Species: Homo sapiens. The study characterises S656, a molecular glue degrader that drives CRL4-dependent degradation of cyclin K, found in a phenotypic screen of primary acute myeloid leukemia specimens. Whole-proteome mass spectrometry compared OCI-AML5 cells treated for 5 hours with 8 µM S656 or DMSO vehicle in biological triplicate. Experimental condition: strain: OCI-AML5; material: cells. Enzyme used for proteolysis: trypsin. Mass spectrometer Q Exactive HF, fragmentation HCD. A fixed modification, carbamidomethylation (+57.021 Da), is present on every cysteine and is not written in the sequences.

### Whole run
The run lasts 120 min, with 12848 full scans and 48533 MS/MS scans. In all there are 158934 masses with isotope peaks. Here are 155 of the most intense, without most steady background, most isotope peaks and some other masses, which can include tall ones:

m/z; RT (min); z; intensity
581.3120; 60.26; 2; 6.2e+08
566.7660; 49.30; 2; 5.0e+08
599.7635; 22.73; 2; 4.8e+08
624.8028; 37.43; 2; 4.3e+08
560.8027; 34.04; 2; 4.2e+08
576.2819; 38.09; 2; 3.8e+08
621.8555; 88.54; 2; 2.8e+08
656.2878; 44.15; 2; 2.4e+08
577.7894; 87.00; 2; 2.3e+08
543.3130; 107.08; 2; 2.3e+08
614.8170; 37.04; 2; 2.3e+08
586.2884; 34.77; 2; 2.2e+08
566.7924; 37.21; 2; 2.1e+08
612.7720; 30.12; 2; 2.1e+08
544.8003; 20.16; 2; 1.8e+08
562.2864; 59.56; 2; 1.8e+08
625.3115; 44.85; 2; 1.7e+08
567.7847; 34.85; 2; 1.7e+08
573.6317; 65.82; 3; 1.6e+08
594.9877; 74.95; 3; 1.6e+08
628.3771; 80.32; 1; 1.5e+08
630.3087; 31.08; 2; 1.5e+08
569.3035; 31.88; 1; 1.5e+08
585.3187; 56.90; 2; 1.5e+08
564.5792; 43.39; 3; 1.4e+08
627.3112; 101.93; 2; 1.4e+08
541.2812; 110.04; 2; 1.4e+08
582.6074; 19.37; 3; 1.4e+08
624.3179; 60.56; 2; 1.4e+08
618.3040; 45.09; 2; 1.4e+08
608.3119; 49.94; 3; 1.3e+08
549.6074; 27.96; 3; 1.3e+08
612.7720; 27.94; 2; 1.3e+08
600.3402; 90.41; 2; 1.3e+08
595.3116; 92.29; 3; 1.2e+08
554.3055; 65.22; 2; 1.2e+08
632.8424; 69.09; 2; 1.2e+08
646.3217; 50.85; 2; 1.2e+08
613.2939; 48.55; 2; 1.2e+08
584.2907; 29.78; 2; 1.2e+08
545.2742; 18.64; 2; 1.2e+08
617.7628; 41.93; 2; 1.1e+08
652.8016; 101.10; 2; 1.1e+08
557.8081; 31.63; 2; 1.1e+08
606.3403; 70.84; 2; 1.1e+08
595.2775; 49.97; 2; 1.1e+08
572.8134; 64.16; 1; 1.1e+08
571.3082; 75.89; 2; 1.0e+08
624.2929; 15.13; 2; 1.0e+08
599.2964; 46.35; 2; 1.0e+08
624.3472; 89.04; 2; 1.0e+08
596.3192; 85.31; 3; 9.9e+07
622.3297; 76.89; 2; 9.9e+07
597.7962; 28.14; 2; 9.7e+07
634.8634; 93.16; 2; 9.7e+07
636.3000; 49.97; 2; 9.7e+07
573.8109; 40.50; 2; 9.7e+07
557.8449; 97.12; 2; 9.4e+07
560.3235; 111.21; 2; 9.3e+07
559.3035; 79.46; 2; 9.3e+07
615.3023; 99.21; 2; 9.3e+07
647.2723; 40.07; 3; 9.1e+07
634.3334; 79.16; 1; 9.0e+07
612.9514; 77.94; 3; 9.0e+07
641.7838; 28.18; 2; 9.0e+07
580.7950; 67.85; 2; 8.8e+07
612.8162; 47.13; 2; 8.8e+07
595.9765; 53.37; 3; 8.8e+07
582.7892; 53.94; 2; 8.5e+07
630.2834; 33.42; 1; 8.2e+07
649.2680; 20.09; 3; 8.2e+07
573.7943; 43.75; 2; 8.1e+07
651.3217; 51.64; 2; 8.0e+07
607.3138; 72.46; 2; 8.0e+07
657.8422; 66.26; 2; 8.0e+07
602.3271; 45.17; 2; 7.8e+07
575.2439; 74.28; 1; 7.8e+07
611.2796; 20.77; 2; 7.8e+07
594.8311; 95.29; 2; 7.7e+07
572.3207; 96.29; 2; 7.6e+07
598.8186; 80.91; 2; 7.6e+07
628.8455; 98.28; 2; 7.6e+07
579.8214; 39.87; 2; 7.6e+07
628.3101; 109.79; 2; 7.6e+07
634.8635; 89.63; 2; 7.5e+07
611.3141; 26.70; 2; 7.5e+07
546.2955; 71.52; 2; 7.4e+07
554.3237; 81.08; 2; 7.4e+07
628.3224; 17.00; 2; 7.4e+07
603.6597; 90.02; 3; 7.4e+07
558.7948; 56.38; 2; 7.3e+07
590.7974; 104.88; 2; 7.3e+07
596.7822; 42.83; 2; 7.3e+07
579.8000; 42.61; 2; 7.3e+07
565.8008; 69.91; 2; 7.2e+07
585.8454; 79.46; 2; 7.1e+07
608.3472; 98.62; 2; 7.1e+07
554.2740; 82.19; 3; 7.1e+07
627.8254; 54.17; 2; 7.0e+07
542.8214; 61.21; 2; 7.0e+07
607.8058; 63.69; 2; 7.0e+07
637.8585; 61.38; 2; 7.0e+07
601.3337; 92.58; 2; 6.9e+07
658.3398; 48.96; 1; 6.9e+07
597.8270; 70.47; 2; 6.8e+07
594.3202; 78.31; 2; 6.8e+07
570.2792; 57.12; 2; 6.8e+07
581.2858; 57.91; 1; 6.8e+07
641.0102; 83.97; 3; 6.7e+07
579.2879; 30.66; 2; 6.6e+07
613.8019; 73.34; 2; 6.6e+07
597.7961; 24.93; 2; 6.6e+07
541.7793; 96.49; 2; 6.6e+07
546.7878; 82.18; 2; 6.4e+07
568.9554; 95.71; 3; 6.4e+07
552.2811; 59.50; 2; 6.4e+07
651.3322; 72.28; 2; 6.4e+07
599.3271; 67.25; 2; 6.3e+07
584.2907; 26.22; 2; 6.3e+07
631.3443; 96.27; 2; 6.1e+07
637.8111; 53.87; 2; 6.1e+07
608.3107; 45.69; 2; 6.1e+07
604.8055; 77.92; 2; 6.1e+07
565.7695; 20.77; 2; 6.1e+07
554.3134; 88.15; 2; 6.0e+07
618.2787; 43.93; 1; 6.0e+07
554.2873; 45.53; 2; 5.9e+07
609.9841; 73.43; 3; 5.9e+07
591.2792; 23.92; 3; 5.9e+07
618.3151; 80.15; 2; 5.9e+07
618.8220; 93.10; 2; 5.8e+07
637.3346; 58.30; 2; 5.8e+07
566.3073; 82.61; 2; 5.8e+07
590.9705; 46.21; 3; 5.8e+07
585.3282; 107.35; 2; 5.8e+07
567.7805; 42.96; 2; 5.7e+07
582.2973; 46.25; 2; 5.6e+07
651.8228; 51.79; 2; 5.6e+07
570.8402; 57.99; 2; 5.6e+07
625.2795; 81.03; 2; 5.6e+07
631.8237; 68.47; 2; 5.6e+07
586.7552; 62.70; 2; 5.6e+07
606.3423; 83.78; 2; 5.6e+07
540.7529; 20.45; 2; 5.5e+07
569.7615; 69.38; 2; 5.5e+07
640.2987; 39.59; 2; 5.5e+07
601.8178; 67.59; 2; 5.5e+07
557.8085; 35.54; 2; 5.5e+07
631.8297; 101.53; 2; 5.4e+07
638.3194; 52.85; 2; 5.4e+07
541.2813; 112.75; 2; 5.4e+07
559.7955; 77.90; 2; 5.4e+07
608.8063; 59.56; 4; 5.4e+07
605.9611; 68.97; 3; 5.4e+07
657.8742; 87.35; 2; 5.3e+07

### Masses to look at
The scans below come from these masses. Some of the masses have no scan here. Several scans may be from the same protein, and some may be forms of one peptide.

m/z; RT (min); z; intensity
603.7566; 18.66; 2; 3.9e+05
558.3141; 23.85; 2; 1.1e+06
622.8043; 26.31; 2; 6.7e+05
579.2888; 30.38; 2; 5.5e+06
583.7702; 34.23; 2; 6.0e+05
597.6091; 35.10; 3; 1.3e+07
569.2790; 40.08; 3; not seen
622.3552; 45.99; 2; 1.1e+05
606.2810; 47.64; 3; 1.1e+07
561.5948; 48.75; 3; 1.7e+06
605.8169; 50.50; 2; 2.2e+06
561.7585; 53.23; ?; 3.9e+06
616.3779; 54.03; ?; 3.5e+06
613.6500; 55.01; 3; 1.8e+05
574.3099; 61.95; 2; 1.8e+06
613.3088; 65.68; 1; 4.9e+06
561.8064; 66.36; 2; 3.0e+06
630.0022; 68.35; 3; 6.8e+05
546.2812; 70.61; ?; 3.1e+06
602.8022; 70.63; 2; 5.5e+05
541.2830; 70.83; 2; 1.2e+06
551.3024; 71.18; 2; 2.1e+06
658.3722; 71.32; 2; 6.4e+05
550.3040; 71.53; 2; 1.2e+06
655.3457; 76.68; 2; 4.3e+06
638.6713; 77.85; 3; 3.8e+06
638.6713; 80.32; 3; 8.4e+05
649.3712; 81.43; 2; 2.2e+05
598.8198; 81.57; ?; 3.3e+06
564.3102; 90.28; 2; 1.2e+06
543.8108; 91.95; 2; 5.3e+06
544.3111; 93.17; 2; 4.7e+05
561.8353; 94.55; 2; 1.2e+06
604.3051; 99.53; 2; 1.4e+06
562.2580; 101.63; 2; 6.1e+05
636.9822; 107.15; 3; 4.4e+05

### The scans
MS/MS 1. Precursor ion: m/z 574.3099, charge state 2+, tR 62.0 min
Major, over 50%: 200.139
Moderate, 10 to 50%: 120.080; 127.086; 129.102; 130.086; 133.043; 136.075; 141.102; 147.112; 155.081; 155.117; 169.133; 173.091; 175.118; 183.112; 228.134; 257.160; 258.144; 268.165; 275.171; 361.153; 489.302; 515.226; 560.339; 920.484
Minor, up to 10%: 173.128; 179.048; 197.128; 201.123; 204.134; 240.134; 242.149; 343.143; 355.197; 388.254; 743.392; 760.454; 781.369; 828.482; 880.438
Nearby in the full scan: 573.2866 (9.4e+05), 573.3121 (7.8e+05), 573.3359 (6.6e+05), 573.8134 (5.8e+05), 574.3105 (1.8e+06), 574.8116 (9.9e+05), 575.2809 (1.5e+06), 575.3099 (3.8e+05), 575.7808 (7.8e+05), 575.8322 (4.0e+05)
Fragment ions: 147.112 y1; 275.171 y2; 388.254 y3; 489.302 y4; 560.339 y5; 760.454 y7; 920.484 y8; 228.134 b2; 129.102 y1-H2O; 130.086 y1-NH3; 257.160 y2-H2O; 258.144 y2-NH3; 200.139 a2; 343.143 internal ICS-H2O; 361.153 internal ICS; 133.043 immonium C(cam)
Likeliest peptide: NICSLATIQK
Reliability: 99%
Protein: WD repeat domain phosphoinositide-interacting protein 2 (WIPI2, Q9Y4P8)

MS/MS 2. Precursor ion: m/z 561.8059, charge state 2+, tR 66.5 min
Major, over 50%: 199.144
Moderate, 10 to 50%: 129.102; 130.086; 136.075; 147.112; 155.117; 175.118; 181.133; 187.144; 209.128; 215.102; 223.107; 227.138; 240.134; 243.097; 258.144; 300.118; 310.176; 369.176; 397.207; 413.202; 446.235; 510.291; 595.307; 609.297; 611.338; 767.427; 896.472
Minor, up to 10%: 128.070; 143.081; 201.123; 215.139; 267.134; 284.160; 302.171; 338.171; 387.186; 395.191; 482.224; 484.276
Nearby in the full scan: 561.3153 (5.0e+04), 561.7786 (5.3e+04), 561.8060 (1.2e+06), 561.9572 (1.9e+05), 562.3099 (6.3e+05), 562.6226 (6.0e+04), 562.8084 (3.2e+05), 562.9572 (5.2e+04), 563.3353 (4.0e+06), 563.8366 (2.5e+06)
Fragment ions: 147.112 y1; 310.176 y2; 397.207 y3; 510.291 y4; 611.338 y5; 767.427 y7; 896.472 y8; 227.138 b2; 413.202 b4; 129.102 y1-H2O; 130.086 y1-NH3; 209.128 b2-H2O; 338.171 b3-H2O; 395.191 b4-H2O; 595.307 b6-H2O; 199.144 a2; 187.144 internal TI-CO; 201.123 internal VT; 215.139 internal TI; 240.134 internal GVT-H2O; 258.144 internal GVT; 284.160 internal TIS-H2O; 302.171 internal TIS; 387.186 internal EGVT; 136.075 immonium Y
Likeliest peptide: [+26.0157]-LSEGVTISYK
Reliability: 90%
Protein: Integrin beta-1 (ITGB1, P05556)

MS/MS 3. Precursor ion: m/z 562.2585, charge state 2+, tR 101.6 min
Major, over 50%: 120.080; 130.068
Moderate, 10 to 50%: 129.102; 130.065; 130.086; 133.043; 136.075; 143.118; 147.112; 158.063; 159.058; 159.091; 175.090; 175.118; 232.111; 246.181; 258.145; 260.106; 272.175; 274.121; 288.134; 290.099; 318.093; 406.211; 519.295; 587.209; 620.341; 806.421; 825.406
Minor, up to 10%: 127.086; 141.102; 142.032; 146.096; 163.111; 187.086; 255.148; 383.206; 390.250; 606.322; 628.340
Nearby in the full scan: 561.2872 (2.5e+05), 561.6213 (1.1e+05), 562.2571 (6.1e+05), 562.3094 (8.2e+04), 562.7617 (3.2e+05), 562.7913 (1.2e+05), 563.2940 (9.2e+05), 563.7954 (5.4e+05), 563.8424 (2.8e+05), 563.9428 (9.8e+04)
Fragment ions: 147.112 y1; 246.181 y2; 406.211 y3; 519.295 y4; 620.341 y5; 806.421 y6; 158.063 b1; 318.093 b2; 129.102 y1-H2O; 130.086 y1-NH3; 587.209 b4-H2O; 130.068 a1; 290.099 a2; 232.111 internal CV-CO; 260.106 internal CV; 274.121 internal LC; 288.134 internal WT; 133.043 immonium C(cam); 159.091 immonium W
Likeliest peptide: [+26.0157]-MCWTLCVK
Reliability: 90%
Protein: Switch-associated protein 70 (SWAP70, Q9UH65)

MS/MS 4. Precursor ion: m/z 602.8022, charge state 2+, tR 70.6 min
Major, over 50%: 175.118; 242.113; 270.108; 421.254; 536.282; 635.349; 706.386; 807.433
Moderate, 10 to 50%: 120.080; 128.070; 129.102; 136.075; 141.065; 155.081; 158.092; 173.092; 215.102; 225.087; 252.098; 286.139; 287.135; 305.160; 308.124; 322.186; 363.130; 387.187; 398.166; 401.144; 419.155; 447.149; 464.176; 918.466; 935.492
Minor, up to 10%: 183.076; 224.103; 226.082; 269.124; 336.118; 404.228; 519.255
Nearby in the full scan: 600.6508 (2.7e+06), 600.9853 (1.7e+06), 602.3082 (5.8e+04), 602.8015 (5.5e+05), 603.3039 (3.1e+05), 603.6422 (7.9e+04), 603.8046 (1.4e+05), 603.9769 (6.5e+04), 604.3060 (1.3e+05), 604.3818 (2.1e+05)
Fragment ions: 175.118 y1; 322.186 y2; 421.254 y3; 536.282 y4; 635.349 y5; 706.386 y6; 807.433 y7; 935.492 y8; 270.108 b2; 398.166 b3; 158.092 y1-NH3; 305.160 y2-NH3; 519.255 y4-NH3; 918.466 y8-NH3; 252.098 b2-H2O; 128.070 a1; 242.113 a2; 155.081 internal TA-H2O; 173.092 internal TA; 215.102 internal VD; 286.139 internal AVD; 387.187 internal TAVD; 120.080 immonium F
Likeliest peptide: [+26.0157]-ENQTAVDVFR
Reliability: 90%
Protein: GTP-binding protein Rheb (RHEB, Q15382)

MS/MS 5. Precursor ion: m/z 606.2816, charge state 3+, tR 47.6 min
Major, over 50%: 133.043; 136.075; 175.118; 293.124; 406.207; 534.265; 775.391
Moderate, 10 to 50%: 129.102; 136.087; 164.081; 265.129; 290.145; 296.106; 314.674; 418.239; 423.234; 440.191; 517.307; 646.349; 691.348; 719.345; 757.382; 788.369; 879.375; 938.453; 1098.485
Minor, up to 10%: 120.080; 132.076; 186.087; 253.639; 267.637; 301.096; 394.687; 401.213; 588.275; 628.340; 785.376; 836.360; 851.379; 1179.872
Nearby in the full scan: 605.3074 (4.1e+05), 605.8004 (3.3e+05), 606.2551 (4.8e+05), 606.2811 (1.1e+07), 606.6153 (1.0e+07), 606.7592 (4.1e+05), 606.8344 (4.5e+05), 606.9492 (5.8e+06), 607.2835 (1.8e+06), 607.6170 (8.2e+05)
Fragment ions: 175.118 y1; 290.145 y2; 418.239 y3; 517.307 y4; 646.349 y5; 775.391 y6; 938.453 y7; 1098.485 y8; 164.081 b1; 293.124 b2; 406.207 b3; 534.265 b4; 267.637 b4^2; 719.345 b6; 879.375 b7; 440.191 b7^2; 401.213 y3-NH3; 628.340 y5-H2O; 314.674 y5-H2O^2; 757.382 y6-H2O; 588.275 b5-NH3; 136.087 a1; 265.129 a2; 691.348 a6; 851.379 a7; 186.087 internal AN; 133.043 immonium C(cam); 136.075 immonium Y
Likeliest peptide: [+26.0157]-HELQANCYEEVKDR
Reliability: 90%
Protein: Cofilin-1 (CFL1, P23528)

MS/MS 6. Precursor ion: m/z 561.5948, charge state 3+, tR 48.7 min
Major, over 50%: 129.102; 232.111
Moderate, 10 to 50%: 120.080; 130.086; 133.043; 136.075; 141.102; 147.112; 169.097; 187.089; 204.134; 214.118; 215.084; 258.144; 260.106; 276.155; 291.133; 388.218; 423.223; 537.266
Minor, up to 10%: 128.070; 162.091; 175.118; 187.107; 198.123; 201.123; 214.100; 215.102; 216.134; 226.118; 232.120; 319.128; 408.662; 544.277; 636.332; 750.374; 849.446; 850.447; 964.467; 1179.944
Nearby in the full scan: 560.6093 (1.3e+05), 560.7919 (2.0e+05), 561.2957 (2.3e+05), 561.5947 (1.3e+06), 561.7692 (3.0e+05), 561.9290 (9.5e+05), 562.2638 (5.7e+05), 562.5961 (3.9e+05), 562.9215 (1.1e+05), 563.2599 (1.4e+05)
Fragment ions: 147.112 y1; 276.155 y2; 423.223 y3; 537.266 y4; 636.332 y5; 750.374 y6; 849.446 y7; 964.467 y8; 260.106 b2; 129.102 y1-H2O; 130.086 y1-NH3; 258.144 y2-H2O; 408.662 b7-H2O^2; 133.043 a1; 232.111 a2; 187.107 internal DV-CO; 198.123 internal SK-H2O; 214.118 internal VN; 215.102 internal DV; 216.134 internal SK; 120.080 immonium F; 850.447 y7 iso1
Likeliest peptide: CVEDSKDVNVNFEK
Reliability: 99%
Protein: Prostaglandin E synthase 3 (PTGES3, Q15185)

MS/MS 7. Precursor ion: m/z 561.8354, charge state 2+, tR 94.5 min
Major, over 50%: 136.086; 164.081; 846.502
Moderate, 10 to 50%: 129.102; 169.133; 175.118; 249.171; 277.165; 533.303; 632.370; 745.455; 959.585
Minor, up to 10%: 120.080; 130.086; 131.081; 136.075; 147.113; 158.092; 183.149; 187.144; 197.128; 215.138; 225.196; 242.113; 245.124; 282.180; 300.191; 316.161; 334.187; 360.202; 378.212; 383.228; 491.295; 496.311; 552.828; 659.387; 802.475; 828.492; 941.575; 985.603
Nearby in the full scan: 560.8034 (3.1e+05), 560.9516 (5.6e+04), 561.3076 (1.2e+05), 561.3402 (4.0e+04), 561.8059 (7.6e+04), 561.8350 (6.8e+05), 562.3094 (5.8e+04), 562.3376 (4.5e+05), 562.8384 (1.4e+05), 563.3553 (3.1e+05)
Fragment ions: 175.118 y1; 533.303 y5; 632.370 y6; 745.455 y7; 846.502 y8; 959.585 y9; 164.081 b1; 277.165 b2; 378.212 b3; 491.295 b4; 158.092 y1-NH3; 245.124 y2-NH3; 316.161 y3-NH3; 828.492 y8-H2O; 941.575 y9-H2O; 360.202 b3-H2O; 659.387 b6-H2O; 136.086 a1; 249.171 a2; 552.828 p-H2O^2; 187.144 internal LT-CO; 197.128 internal LT-H2O; 215.138 internal LT; 282.180 internal IVS-H2O; 300.191 internal IVS
Likeliest peptide: [+26.0157]-HLTIVSLASR
Reliability: 85%
Protein: COP9 signalosome complex subunit 7b (COPS7B, Q9H9Q2)

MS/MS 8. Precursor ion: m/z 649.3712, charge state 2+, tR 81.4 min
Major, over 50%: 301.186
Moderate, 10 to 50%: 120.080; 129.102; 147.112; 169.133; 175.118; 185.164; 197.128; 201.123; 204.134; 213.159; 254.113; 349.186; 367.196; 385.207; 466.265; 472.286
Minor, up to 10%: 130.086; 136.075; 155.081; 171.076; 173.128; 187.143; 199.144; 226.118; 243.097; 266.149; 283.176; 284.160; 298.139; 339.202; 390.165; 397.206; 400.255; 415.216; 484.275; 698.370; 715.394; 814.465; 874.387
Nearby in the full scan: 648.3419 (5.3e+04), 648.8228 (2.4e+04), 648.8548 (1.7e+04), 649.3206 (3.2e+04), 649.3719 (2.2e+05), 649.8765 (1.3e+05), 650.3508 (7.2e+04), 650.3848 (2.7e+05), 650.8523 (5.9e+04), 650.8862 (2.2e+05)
Fragment ions: 147.112 y1; 204.134 y2; 301.186 y3; 400.255 y4; 715.394 y7; 814.465 y8; 197.128 b2; 284.160 b3; 385.207 b4; 484.275 b5; 698.370 b7; 129.102 y1-H2O; 130.086 y1-NH3; 283.176 y3-H2O; 266.149 b3-H2O; 367.196 b4-H2O; 466.265 b5-H2O; 169.133 a2; 155.081 internal PG; 173.128 internal TV-CO; 199.144 internal VV; 201.123 internal TV; 415.216 internal TVVD
Likeliest peptide: [+26.0157]-LGSTVVDLSVPGK
Reliability: 90%
Protein: Threonylcarbamoyl-AMP synthase (YRDC, Q86U90)

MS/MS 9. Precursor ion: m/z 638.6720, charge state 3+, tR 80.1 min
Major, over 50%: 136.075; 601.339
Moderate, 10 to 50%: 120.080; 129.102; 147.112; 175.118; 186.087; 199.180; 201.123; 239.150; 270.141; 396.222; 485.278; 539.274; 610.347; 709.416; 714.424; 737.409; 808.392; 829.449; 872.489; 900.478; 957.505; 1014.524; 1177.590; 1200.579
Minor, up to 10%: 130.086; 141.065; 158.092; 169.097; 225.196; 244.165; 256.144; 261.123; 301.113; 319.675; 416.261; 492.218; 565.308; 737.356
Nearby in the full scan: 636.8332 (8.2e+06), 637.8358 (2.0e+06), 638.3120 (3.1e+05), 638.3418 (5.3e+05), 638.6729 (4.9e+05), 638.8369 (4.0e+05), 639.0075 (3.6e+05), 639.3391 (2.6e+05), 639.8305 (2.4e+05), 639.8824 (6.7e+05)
Fragment ions: 175.118 y1; 416.261 y3; 601.339 y5; 714.424 y6; 829.449 y7; 1177.590 y11; 539.274 b4; 270.141 b4^2; 319.675 b5^2; 737.409 b6; 900.478 b7; 1014.524 b9; 1200.579 b11; 158.092 y1-NH3; 808.392 y15-NH3^2; 709.416 a6; 957.505 p^2; 186.087 internal GQ; 301.113 internal GGAD; 136.075 immonium Y
Likeliest peptide: [+26.0157]-VRPCVVYGGADIGQQIR
Reliability: 85%
Protein: ATP-dependent RNA helicase DDX3X (DDX3X, O00571) (or a close relative)

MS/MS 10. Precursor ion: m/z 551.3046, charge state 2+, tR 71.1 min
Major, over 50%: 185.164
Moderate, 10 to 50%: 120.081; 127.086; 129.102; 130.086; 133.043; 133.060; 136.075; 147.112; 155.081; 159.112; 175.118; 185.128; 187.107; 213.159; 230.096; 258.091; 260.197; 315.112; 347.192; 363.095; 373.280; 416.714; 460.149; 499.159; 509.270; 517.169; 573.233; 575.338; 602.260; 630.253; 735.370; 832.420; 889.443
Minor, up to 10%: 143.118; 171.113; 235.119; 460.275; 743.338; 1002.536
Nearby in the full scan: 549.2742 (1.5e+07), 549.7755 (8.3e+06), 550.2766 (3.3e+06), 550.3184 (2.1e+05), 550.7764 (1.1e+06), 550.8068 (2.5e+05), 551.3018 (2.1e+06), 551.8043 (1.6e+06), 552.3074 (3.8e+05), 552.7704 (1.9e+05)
Fragment ions: 147.112 y1; 260.197 y2; 373.280 y3; 575.338 y5; 735.370 y6; 832.420 y7; 416.714 y7^2; 889.443 y8; 213.159 b2; 129.102 y1-H2O; 130.086 y1-NH3; 185.164 a2; 127.086 internal GP-CO; 143.118 internal LG-CO; 155.081 internal GP; 171.113 internal LG; 230.096 internal PC-CO; 258.091 internal PC; 315.112 internal GPC; 363.095 internal CSD; 460.149 internal PCSD; 573.233 internal PCSDI; 133.043 immonium C(cam)
Likeliest peptide: VLGPCSDILK
Reliability: 99%
Protein: cAMP-dependent protein kinase type I-alpha regulatory subunit (PRKAR1A, P10644)

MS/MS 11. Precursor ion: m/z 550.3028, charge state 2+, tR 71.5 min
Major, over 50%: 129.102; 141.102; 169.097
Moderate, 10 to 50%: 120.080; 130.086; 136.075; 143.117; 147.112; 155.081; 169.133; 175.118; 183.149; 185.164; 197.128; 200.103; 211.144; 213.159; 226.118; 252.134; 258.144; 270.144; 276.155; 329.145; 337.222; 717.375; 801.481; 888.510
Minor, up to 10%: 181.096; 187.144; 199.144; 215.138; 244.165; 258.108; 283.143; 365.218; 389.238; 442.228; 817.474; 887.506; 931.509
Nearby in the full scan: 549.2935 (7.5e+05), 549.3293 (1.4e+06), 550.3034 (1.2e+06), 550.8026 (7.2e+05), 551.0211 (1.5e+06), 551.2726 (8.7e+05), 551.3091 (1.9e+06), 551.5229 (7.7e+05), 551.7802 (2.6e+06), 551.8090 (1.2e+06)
Fragment ions: 147.112 y1; 276.155 y2; 389.238 y3; 717.375 y6; 931.509 y8; 169.097 b2; 270.144 b3; 129.102 y1-H2O; 130.086 y1-NH3; 258.144 y2-H2O; 252.134 b3-H2O; 365.218 b4-H2O; 141.102 a2; 329.145 internal AQE; 442.228 internal LAQE
Likeliest peptide: [+26.0157]-AATLAQELEK
Reliability: 85%
Protein: Structural maintenance of chromosomes protein 1A (SMC1A, Q14683)

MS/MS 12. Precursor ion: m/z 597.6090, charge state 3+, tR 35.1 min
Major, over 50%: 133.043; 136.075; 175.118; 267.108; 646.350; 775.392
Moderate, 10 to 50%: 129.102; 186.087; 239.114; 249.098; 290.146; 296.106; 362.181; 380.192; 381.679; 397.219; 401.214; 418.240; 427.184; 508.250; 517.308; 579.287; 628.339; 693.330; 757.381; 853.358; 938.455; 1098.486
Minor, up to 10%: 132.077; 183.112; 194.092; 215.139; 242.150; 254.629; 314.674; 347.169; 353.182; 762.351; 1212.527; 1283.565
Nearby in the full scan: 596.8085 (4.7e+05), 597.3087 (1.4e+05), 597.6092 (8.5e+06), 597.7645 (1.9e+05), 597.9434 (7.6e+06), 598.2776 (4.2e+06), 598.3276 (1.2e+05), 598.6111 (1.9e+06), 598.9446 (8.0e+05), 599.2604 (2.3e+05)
Compared with scan 5, this peptide measures about 26.02 Da lighter. Shared peaks include scan 5's y1, y2, y3, y4, y5, y6, y7 and y8. Shifted by that mass, divided by the ion's charge: that scan's b2 to 267.108, b3 to 380.192, b4 to 508.250, b4^2 to 254.629, b6 to 693.330.
Fragment ions: 175.118 y1; 290.146 y2; 418.240 y3; 517.308 y4; 646.350 y5; 775.392 y6; 938.455 y7; 1098.486 y8; 1212.527 y9; 1283.565 y10; 267.108 b2; 380.192 b3; 508.250 b4; 254.629 b4^2; 579.287 b5; 693.330 b6; 347.169 b6^2; 853.358 b7; 427.184 b7^2; 401.214 y3-NH3; 628.339 y5-H2O; 314.674 y5-H2O^2; 757.381 y6-H2O; 249.098 b2-H2O; 362.181 b3-H2O; 239.114 a2; 186.087 internal AN; 242.150 internal LQ; 133.043 immonium C(cam); 136.075 immonium Y
Likeliest peptide: HELQANCYEEVKDR
Reliability: 99%
Protein: Cofilin-1 (CFL1, P23528)

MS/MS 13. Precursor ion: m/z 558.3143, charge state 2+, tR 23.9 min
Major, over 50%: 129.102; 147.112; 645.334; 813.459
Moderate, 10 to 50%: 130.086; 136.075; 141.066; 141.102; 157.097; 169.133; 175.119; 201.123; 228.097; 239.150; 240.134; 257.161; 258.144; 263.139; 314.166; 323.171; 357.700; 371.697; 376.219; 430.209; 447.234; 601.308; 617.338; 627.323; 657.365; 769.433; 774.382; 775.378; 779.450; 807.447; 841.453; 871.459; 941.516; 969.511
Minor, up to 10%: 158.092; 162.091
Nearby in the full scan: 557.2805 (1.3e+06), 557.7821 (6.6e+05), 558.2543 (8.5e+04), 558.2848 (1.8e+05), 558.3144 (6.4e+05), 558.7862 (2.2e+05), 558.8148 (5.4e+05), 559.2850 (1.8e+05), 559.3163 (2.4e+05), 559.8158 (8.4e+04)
Fragment ions: 147.112 y1; 447.234 b3; 645.334 b5; 323.171 b5^2; 371.697 b6^2; 841.453 b7; 969.511 b8; 129.102 y1-H2O; 130.086 y1-NH3; 257.161 y2-H2O; 258.144 y2-NH3; 430.209 b3-NH3; 627.323 b5-H2O; 314.166 b5-H2O^2; 162.091 a1; 263.139 a2; 617.338 a5; 813.459 a7; 941.516 a8; 136.075 immonium Y
Likeliest peptide: [+26.0157]-YTRPTPVQK
Reliability: 80%
Protein: ATP-dependent RNA helicase DDX3X (DDX3X, O00571) (or a close relative), if the peptide is right

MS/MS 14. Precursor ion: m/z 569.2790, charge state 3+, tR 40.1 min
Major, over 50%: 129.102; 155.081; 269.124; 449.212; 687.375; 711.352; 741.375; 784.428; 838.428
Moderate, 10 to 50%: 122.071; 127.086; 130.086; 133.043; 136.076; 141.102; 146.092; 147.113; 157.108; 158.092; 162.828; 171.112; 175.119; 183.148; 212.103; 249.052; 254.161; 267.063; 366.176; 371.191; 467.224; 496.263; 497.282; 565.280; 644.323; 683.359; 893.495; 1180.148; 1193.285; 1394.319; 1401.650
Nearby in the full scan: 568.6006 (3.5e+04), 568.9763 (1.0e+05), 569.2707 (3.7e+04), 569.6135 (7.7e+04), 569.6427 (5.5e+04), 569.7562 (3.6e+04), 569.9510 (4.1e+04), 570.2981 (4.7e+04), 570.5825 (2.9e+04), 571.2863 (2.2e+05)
Fragment ions: 147.113 y1; 644.323 y6; 741.375 y7; 371.191 y7^2; 838.428 y8; 155.081 b2; 212.103 b3; 269.124 b4; 366.176 b5; 467.224 b6; 129.102 y1-H2O; 130.086 y1-NH3; 449.212 b6-H2O; 127.086 a2; 133.043 immonium C(cam)
Likeliest peptide: [+26.0157]-AGGGPTLQCPPPSSPEK
Reliability: 90%
Protein: Membrane-bound acylglycerophosphatidylinositol O-acyltransferase MBOAT7 (MBOAT7, Q96N66)

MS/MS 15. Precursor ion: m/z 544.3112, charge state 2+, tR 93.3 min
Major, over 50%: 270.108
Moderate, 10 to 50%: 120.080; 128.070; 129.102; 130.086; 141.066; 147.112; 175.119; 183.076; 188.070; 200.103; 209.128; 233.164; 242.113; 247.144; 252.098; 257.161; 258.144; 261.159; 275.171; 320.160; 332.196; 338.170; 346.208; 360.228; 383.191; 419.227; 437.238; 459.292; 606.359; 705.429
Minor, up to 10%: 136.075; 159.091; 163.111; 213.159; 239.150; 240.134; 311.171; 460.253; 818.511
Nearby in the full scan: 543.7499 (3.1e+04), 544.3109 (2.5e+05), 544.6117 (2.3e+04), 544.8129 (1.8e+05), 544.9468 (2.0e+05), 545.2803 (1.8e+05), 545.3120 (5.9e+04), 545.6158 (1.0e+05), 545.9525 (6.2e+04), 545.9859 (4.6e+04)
Fragment ions: 147.112 y1; 275.171 y2; 346.208 y3; 459.292 y4; 606.359 y5; 705.429 y6; 818.511 y7; 270.108 b2; 383.191 b3; 129.102 y1-H2O; 130.086 y1-NH3; 257.161 y2-H2O; 258.144 y2-NH3; 252.098 b2-H2O; 128.070 a1; 242.113 a2; 200.103 internal AQ; 213.159 internal LV; 233.164 internal FL-CO; 247.144 internal VF; 261.159 internal FL; 332.196 internal FLA; 360.228 internal LVF; 460.253 internal FLAQ; 120.080 immonium F
Likeliest peptide: [+26.0157]-ENLVFLAQK
Reliability: 90%
Protein: Signal transducer and activator of transcription 5A (STAT5A, P42229) (or a close relative)

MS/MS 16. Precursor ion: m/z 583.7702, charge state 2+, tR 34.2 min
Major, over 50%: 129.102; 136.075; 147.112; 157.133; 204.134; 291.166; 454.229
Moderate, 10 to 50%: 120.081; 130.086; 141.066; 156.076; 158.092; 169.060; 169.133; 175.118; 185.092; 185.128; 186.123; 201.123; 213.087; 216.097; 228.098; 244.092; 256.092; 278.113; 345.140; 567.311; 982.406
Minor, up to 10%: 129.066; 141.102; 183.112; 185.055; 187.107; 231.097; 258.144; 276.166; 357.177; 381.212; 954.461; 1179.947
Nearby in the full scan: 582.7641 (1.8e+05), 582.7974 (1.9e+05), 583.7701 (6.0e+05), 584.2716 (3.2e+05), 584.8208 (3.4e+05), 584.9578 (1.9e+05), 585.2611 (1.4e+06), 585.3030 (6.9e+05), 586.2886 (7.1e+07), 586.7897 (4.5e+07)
Fragment ions: 147.112 y1; 204.134 y2; 291.166 y3; 454.229 y4; 567.311 y5; 256.092 b2; 129.102 y1-H2O; 130.086 y1-NH3; 186.123 y2-H2O; 187.107 y2-NH3; 228.098 a2; 216.097 internal NT; 244.092 internal NE; 345.140 internal TNE; 357.177 internal NEI; 136.075 immonium Y
Likeliest peptide: [+26.0157]-DNTNEIYSGK
Reliability: 90%
Protein: Integrin beta-1 (ITGB1, P05556)

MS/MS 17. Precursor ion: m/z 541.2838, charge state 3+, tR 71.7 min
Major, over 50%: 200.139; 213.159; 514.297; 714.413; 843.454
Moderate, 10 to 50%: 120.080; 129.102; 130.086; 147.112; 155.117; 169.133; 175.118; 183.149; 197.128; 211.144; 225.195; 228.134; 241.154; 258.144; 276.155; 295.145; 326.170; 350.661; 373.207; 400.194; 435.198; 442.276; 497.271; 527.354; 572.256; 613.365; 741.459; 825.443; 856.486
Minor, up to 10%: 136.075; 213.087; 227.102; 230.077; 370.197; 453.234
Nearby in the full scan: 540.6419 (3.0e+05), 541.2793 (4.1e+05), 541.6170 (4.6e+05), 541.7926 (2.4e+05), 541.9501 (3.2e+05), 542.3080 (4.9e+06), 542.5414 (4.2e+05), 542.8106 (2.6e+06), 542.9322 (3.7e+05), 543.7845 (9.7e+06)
Fragment ions: 147.112 y1; 276.155 y2; 435.198 b4; 572.256 b5; 350.661 b6^2; 400.194 b7^2; 129.102 y1-H2O; 130.086 y1-NH3; 258.144 y2-H2O; 120.080 immonium F
Likeliest peptide: [+26.0157]-HGVDHQVISVTFEK
Reliability: 35%
Protein: Spliceosome associated factor 3, U4/U6 recycling protein (SART3, Q15020), if the peptide is right

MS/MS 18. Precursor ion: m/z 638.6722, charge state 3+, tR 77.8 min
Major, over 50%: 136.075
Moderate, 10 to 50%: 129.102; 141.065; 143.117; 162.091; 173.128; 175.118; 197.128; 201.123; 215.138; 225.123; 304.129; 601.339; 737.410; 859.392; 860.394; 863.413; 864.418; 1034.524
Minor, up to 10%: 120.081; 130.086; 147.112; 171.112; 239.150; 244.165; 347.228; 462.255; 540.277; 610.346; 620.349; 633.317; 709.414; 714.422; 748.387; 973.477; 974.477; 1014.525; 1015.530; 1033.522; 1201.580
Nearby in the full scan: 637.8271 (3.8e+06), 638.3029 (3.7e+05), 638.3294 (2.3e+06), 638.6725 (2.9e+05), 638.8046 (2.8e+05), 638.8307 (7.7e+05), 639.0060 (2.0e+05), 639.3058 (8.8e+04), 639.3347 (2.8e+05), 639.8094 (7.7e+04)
Fragment ions: nothing assigned
Likeliest peptide: not identified

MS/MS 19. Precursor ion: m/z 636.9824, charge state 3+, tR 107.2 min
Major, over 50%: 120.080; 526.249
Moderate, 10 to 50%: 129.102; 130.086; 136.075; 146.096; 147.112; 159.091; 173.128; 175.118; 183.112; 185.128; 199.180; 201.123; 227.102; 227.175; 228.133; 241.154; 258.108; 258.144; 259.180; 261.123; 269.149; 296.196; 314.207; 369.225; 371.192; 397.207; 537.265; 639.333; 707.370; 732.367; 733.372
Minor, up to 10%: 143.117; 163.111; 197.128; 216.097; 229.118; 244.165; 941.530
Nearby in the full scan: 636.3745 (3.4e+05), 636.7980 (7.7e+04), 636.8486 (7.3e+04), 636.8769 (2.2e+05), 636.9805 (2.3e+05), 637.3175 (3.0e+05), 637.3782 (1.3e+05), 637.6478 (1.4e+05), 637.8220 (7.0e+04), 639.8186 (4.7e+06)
Fragment ions: 147.112 y1; 537.265 y4; 707.370 y6; 269.149 b2; 397.207 b3; 526.249 b4; 639.333 b5; 129.102 y1-H2O; 130.086 y1-NH3; 258.144 y2-H2O; 241.154 a2; 371.192 internal QEL; 120.080 immonium F
Likeliest peptide: [+26.0157]-LEQELFSGGNTGINFEK
Reliability: 40%
Protein: ATP-dependent RNA helicase DDX3X (DDX3X, O00571) (or a close relative), if the peptide is right

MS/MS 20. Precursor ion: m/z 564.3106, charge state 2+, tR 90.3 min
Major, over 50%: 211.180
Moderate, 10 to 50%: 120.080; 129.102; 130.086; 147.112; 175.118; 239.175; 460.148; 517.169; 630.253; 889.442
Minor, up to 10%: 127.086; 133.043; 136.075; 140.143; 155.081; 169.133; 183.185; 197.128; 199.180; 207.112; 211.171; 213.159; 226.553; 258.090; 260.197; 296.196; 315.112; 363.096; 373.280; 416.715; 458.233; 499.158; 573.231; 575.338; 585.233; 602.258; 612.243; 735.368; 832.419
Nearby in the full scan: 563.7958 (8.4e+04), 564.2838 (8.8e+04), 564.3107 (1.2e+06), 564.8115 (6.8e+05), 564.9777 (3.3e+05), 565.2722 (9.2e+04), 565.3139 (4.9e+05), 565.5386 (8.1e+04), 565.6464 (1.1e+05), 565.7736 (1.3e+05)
Compared with scan 10, this peptide measures about 26.01 Da heavier. Recurring here: that scan's y1, y2, y3, y5, y6, y7, y7^2 and y8. Shifted by that mass: scan 10's b2 to 239.175.
Fragment ions: 147.112 y1; 260.197 y2; 373.280 y3; 575.338 y5; 735.368 y6; 832.419 y7; 416.715 y7^2; 889.442 y8; 239.175 b2; 296.196 b3; 129.102 y1-H2O; 130.086 y1-NH3; 211.180 a2; 127.086 internal GP-CO; 155.081 internal GP; 258.090 internal PC; 315.112 internal GPC; 363.096 internal CSD; 460.148 internal PCSD; 573.231 internal PCSDI; 133.043 immonium C(cam)
Likeliest peptide: [+26.0157]-VLGPCSDILK
Reliability: 85%
Protein: cAMP-dependent protein kinase type I-alpha regulatory subunit (PRKAR1A, P10644)

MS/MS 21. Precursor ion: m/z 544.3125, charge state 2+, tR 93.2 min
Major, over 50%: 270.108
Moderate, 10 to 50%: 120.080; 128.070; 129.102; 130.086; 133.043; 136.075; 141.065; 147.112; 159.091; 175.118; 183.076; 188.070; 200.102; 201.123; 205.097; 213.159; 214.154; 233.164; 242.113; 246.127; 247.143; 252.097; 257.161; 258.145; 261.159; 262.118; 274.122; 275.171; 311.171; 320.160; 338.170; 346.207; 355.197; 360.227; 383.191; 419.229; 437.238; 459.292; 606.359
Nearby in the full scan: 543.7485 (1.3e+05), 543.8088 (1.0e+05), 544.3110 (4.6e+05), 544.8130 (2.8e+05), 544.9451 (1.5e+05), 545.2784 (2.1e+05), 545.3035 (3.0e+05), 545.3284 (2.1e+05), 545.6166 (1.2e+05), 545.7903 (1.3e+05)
The same precursor as scan 15 and at about the same time. Shared peaks include that scan's b2, b3, y1, y2, y3, y4 and y5.
Fragment ions: 147.112 y1; 275.171 y2; 346.207 y3; 459.292 y4; 606.359 y5; 270.108 b2; 383.191 b3; 129.102 y1-H2O; 130.086 y1-NH3; 257.161 y2-H2O; 258.145 y2-NH3; 252.097 b2-H2O; 128.070 a1; 242.113 a2; 355.197 a3; 200.102 internal AQ; 213.159 internal LV; 233.164 internal FL-CO; 247.143 internal VF; 261.159 internal FL; 360.227 internal LVF; 120.080 immonium F
Likeliest peptide: [+26.0157]-ENLVFLAQK
Reliability: 90%
Protein: Signal transducer and activator of transcription 5A (STAT5A, P42229) (or a close relative)

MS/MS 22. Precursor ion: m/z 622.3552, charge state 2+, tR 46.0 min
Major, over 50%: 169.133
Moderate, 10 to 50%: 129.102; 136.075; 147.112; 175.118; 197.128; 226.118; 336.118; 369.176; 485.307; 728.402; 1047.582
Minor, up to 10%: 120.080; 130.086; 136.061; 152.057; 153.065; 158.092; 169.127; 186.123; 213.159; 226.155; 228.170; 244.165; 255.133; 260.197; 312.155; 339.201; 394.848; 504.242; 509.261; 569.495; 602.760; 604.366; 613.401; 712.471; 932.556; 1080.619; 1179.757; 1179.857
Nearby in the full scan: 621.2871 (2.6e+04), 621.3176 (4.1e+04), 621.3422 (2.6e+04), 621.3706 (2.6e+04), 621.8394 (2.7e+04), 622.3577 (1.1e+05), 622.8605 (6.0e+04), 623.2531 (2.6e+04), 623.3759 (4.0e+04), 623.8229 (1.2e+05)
Fragment ions: 147.112 y1; 260.197 y2; 485.307 y4; 613.401 y5; 712.471 y6; 932.556 y8; 1047.582 y9; 197.128 b2; 312.155 b3; 369.176 b4; 129.102 y1-H2O; 130.086 y1-NH3; 169.133 a2; 226.118 internal PQ; 226.155 internal KP; 228.170 internal VK; 336.118 internal DGY; 339.201 internal PQI; 136.075 immonium Y
Likeliest peptide: [+26.0157]-AVDGYVKPQIK
Reliability: 85%
Protein: Signal transducer and activator of transcription 5A (STAT5A, P42229) (or a close relative)

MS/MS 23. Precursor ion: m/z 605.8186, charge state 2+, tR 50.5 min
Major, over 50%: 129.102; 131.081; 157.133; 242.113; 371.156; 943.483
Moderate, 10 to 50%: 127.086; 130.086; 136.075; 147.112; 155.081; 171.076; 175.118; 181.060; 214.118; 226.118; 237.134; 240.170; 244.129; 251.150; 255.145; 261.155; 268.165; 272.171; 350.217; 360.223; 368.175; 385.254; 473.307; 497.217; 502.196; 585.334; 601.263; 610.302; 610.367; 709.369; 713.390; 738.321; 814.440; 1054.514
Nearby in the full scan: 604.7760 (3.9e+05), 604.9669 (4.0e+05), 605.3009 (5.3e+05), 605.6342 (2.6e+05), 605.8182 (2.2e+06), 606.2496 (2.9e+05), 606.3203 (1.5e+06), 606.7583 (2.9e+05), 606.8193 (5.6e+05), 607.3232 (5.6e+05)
Fragment ions: 147.112 y1; 261.155 y2; 360.223 y3; 473.307 y4; 610.367 y5; 242.113 b2; 371.156 b3; 502.196 b4; 601.263 b5; 738.321 b6; 129.102 y1-H2O; 130.086 y1-NH3; 244.129 y2-NH3; 214.118 a2; 350.217 internal VHL; 368.175 internal MVH; 497.217 internal EMVH
Likeliest peptide: [+26.0157]-SQEMVHLVNK
Reliability: 90%
Protein: CD44 antigen (CD44, P16070)

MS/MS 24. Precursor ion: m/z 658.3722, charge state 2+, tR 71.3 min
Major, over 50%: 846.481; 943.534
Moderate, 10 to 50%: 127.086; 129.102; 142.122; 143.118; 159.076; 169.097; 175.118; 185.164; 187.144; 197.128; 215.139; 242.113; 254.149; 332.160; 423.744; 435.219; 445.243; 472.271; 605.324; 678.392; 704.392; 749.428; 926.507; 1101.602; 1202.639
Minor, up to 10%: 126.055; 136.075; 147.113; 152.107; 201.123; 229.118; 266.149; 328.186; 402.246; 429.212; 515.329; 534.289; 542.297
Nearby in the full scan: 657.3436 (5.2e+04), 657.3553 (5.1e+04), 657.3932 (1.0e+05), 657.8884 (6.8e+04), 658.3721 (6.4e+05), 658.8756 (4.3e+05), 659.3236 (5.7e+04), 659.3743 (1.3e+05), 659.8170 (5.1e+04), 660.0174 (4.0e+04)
Fragment ions: 175.118 y1; 402.246 y3; 515.329 y4; 678.392 y5; 749.428 y6; 846.481 y7; 423.744 y7^2; 943.534 y8; 472.271 y8^2; 1101.602 y10; 1202.639 y11; 215.139 b2; 926.507 y8-NH3; 542.297 y10-H2O^2; 197.128 b2-H2O; 254.149 b3-H2O; 187.144 a2; 159.076 internal TG; 169.097 internal PA; 266.149 internal PPA; 332.160 internal PAY; 429.212 internal PPAY; 445.243 internal PAYL; 136.075 immonium Y
Likeliest peptide: LTGTPPAYLINR
Reliability: 99%
Protein: Isoform CSBP1 of Mitogen-activated protein kinase 14 (MAPK14, Q16539-2)

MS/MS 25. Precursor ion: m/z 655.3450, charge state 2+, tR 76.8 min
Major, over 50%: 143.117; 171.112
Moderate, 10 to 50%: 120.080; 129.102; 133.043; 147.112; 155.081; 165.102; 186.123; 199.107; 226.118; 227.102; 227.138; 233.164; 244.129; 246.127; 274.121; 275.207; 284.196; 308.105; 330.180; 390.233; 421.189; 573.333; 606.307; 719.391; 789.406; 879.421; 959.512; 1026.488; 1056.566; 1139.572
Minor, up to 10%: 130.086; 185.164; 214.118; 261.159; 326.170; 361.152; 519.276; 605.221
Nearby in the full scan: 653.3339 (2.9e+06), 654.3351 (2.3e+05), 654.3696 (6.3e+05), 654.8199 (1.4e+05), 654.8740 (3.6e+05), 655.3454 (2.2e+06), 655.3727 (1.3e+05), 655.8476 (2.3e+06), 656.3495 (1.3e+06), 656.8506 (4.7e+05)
Fragment ions: 147.112 y1; 275.207 y2; 390.233 y3; 519.276 y4; 606.307 y5; 719.391 y6; 879.421 y7; 1026.488 y8; 1139.572 y9; 171.112 b2; 284.196 b3; 129.102 y1-H2O; 130.086 y1-NH3; 143.117 a2; 233.164 internal LF-CO; 244.129 internal DK; 246.127 internal CL-CO; 261.159 internal LF; 274.121 internal CL; 308.105 internal FC; 361.152 internal CLS; 421.189 internal LFC; 120.080 immonium F; 133.043 immonium C(cam)
Likeliest peptide: AVLFCLSEDKK
Reliability: 99%
Protein: Cofilin-1 (CFL1, P23528)

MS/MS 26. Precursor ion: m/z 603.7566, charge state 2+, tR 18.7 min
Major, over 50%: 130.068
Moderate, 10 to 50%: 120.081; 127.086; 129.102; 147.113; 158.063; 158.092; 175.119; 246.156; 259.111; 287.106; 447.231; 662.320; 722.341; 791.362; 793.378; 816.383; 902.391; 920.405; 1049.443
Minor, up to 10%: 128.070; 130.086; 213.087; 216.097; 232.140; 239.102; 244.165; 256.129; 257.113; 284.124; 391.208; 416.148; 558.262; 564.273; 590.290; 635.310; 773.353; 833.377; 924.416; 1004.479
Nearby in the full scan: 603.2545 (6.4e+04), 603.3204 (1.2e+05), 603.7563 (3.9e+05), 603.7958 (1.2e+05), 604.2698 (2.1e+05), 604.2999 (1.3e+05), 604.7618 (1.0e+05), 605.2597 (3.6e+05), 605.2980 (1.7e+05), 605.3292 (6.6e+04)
Fragment ions: 175.119 y1; 232.140 y2; 447.231 y4; 662.320 y6; 791.362 y7; 920.405 y8; 1049.443 y9; 158.063 b1; 287.106 b2; 416.148 b3; 158.092 y1-NH3; 558.262 y5-NH3; 773.353 y7-H2O; 902.391 y8-H2O; 130.068 a1; 259.111 a2; 216.097 internal SQ
Likeliest peptide: [+26.0157]-MEEESQSQGR
Reliability: 85%
Protein: Structural maintenance of chromosomes protein 1A (SMC1A, Q14683)

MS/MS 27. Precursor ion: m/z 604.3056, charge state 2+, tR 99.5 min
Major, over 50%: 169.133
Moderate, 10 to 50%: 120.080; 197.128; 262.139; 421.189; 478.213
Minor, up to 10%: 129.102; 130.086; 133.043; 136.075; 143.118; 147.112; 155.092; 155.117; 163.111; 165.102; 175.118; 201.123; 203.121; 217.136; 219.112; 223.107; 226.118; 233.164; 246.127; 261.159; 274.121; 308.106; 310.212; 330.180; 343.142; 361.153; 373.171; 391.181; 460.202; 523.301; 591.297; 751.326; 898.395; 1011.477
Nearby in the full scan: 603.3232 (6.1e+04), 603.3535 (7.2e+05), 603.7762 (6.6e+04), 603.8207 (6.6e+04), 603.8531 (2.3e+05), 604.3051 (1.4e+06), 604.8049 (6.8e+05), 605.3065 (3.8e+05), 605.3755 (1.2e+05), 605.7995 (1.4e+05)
Fragment ions: 147.112 y1; 262.139 y2; 391.181 y3; 478.213 y4; 591.297 y5; 751.326 y6; 898.395 y7; 1011.477 y8; 197.128 b2; 310.212 b3; 129.102 y1-H2O; 130.086 y1-NH3; 373.171 y3-H2O; 460.202 y4-H2O; 169.133 a2; 201.123 internal LS; 233.164 internal LF-CO; 246.127 internal CL-CO; 261.159 internal LF; 274.121 internal CL; 308.106 internal FC; 343.142 internal CLS-H2O; 361.153 internal CLS; 421.189 internal LFC; 120.080 immonium F; 133.043 immonium C(cam)
Likeliest peptide: [+26.0157]-AVLFCLSEDK
Reliability: 85%
Protein: Cofilin-1 (CFL1, P23528)

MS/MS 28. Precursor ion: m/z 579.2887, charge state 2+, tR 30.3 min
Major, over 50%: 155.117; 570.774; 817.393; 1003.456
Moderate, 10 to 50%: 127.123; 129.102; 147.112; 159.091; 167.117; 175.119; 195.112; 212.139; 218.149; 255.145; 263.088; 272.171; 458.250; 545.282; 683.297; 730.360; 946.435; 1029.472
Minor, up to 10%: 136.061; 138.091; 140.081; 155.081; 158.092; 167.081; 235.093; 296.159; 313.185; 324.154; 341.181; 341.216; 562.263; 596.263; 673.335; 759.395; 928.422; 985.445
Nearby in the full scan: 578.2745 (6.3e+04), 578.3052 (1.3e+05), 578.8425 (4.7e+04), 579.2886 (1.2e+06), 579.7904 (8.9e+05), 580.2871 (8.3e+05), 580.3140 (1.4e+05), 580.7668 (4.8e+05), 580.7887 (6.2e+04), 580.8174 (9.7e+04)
Fragment ions: 175.119 y1; 272.171 y2; 458.250 y3; 545.282 y4; 673.335 y5; 730.360 y6; 817.393 y7; 946.435 y8; 1003.456 y9; 155.117 b1; 212.139 b2; 341.181 b3; 158.092 y1-NH3; 255.145 y2-NH3; 928.422 y8-H2O; 985.445 y9-H2O; 195.112 b2-NH3; 324.154 b3-NH3; 596.263 b6-NH3; 683.297 b7-NH3; 127.123 a1; 313.185 a3; 570.774 p-NH3^2; 159.091 immonium W
Likeliest peptide: [+26.0157]-KGESGQSWPR
Reliability: 90%
Protein: Prostaglandin E synthase 3 (PTGES3, Q15185)

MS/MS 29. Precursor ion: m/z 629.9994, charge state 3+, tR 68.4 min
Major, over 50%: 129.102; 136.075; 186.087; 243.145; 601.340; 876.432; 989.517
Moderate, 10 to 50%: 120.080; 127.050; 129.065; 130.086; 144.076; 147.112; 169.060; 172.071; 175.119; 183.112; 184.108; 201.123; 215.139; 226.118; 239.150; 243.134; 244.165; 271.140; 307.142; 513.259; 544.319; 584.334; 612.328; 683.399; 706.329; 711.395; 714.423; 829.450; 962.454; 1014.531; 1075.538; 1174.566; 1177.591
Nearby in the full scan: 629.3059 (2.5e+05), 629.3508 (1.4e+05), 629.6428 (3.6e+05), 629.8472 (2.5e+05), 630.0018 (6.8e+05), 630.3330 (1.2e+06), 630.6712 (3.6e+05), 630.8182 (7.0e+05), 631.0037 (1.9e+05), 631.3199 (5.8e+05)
Relative to scan 9, this peptide measures about 26.02 Da lighter. Shared peaks include that scan's y1, y5, y6, y7 and y11. Shifted by that mass: scan 9's b4 to 513.259, b6 to 711.395, b11 to 1174.566.
Fragment ions: 175.119 y1; 544.319 y4; 601.340 y5; 714.423 y6; 829.450 y7; 1014.531 y10; 1177.591 y11; 513.259 b4; 612.328 b5; 711.395 b6; 1174.566 b11; 239.150 b2-NH3; 120.080 b2-NH3^2; 584.334 a5; 683.399 a6; 186.087 internal GGA; 136.075 immonium Y
Likeliest peptide: VRPCVVYGGADIGQQIR
Reliability: 99%
Protein: ATP-dependent RNA helicase DDX3X (DDX3X, O00571) (or a close relative)

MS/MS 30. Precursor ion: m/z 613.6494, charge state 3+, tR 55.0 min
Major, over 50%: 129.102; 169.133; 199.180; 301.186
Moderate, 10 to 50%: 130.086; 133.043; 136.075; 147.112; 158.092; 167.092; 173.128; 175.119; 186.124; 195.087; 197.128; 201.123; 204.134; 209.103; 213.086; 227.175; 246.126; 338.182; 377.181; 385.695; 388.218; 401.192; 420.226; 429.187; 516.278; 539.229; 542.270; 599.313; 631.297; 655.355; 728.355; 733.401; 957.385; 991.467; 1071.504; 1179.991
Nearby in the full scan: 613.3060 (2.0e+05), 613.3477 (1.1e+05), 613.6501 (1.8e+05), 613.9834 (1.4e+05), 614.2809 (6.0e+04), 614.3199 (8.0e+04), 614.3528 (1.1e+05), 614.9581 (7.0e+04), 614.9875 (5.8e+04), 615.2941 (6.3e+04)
Fragment ions: 147.112 y1; 204.134 y2; 301.186 y3; 516.278 y6; 631.297 y7; 728.355 y8; 1071.504 y12; 227.175 b2; 655.355 b6; 129.102 y1-H2O; 130.086 y1-NH3; 186.124 y2-H2O; 199.180 a2; 167.092 internal GH-CO; 195.087 internal GH; 213.086 internal PD; 429.187 internal AYGH; 136.075 immonium Y
Likeliest peptide: LIAYGHITGNAPDSGAPGK
Reliability: 99%
Protein: Brefeldin A-inhibited guanine nucleotide-exchange protein 2 (ARFGEF2, Q9Y6D5)

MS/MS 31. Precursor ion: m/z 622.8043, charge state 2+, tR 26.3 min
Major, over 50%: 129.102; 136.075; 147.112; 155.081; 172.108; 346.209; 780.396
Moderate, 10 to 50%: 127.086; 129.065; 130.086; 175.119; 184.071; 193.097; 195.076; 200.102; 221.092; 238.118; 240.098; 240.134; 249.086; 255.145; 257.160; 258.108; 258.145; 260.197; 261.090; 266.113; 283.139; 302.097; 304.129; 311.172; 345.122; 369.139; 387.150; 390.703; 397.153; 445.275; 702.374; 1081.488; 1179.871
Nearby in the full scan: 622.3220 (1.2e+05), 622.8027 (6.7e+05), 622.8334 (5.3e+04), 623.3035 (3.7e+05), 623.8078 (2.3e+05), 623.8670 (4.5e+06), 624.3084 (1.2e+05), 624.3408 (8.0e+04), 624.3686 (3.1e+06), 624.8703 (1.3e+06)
Fragment ions: 147.112 y1; 346.209 y3; 445.275 y4; 702.374 y6; 155.081 b1; 283.139 b2; 129.102 y1-H2O; 130.086 y1-NH3; 257.160 y2-H2O; 258.145 y2-NH3; 266.113 b2-NH3; 397.153 b3-NH3; 127.086 a1; 255.145 a2; 369.139 internal EEQ-H2O; 387.150 internal EEQ
Likeliest peptide: [+26.0157]-QQMEEQVAQK
Reliability: 85%
Protein: Switch-associated protein 70 (SWAP70, Q9UH65)

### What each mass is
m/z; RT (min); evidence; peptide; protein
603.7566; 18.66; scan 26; [+26.0157]-MEEESQSQGR; SMC1A
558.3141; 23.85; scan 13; [+26.0157]-YTRPTPVQK (uncertain); DDX3X (or a close relative), if the peptide is right
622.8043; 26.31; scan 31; [+26.0157]-QQMEEQVAQK; SWAP70
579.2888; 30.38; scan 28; [+26.0157]-KGESGQSWPR; PTGES3
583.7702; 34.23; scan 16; [+26.0157]-DNTNEIYSGK; ITGB1
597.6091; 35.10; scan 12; HELQANCYEEVKDR; CFL1
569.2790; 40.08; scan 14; [+26.0157]-AGGGPTLQCPPPSSPEK; MBOAT7
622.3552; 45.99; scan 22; [+26.0157]-AVDGYVKPQIK; STAT5A (or a close relative)
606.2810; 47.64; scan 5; [+26.0157]-HELQANCYEEVKDR; CFL1
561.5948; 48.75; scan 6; CVEDSKDVNVNFEK; PTGES3
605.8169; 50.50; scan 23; [+26.0157]-SQEMVHLVNK; CD44
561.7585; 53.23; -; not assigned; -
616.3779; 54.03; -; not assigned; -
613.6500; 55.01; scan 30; LIAYGHITGNAPDSGAPGK; ARFGEF2
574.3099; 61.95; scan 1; NICSLATIQK; WIPI2
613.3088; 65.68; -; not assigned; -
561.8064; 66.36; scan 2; [+26.0157]-LSEGVTISYK; ITGB1
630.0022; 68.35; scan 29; VRPCVVYGGADIGQQIR; DDX3X (or a close relative)
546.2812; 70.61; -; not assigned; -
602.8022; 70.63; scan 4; [+26.0157]-ENQTAVDVFR; RHEB
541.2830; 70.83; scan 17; [+26.0157]-HGVDHQVISVTFEK (only a guess); SART3, if the peptide is right
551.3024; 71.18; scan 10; VLGPCSDILK; PRKAR1A
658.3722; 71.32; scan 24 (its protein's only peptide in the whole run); LTGTPPAYLINR; MAPK14 (rests on one peptide)
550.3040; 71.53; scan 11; [+26.0157]-AATLAQELEK; SMC1A
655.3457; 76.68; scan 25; AVLFCLSEDKK; CFL1
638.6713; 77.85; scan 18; not assigned; -
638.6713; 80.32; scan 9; [+26.0157]-VRPCVVYGGADIGQQIR; DDX3X (or a close relative)
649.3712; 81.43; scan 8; [+26.0157]-LGSTVVDLSVPGK; YRDC
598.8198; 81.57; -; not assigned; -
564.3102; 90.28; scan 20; [+26.0157]-VLGPCSDILK; PRKAR1A
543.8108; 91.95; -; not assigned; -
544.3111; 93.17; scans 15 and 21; [+26.0157]-ENLVFLAQK; STAT5A (or a close relative)
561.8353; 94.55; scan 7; [+26.0157]-HLTIVSLASR; COPS7B
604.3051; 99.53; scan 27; [+26.0157]-AVLFCLSEDK; CFL1
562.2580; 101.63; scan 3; [+26.0157]-MCWTLCVK; SWAP70
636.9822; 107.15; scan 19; [+26.0157]-LEQELFSGGNTGINFEK (only a guess); DDX3X (or a close relative), if the peptide is right

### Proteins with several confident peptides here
- Scans 2 and 16: 2 peptides of Integrin beta-1 (ITGB1, P05556). These scans cover residues 389-398 and 542-551 of its 798 residues.
- Scans 3 and 31: 2 peptides of Switch-associated protein 70 (SWAP70, Q9UH65). These scans cover residues 93-100 and 399-408 of its 585 residues.
- Scans 5, 12, 25 and 27: 3 peptides of Cofilin-1 (CFL1, P23528). These scans cover residues 35-45 and 133-146 of its 166 residues.
- Scans 6 and 28: 2 peptides of Prostaglandin E synthase 3 (PTGES3, Q15185). These scans cover residues 20-33 and 79-88 of its 160 residues.
- Scans 11 and 26: 2 peptides of Structural maintenance of chromosomes protein 1A (SMC1A, Q14683). These scans cover residues 354-363 and 386-395 of its 1233 residues.
- Scans 15, 21 and 22: 2 peptides of Signal transducer and activator of transcription 5A (STAT5A, P42229). These scans cover residues 528-536 and 690-700 of its 794 residues. Each could also come from a close relative.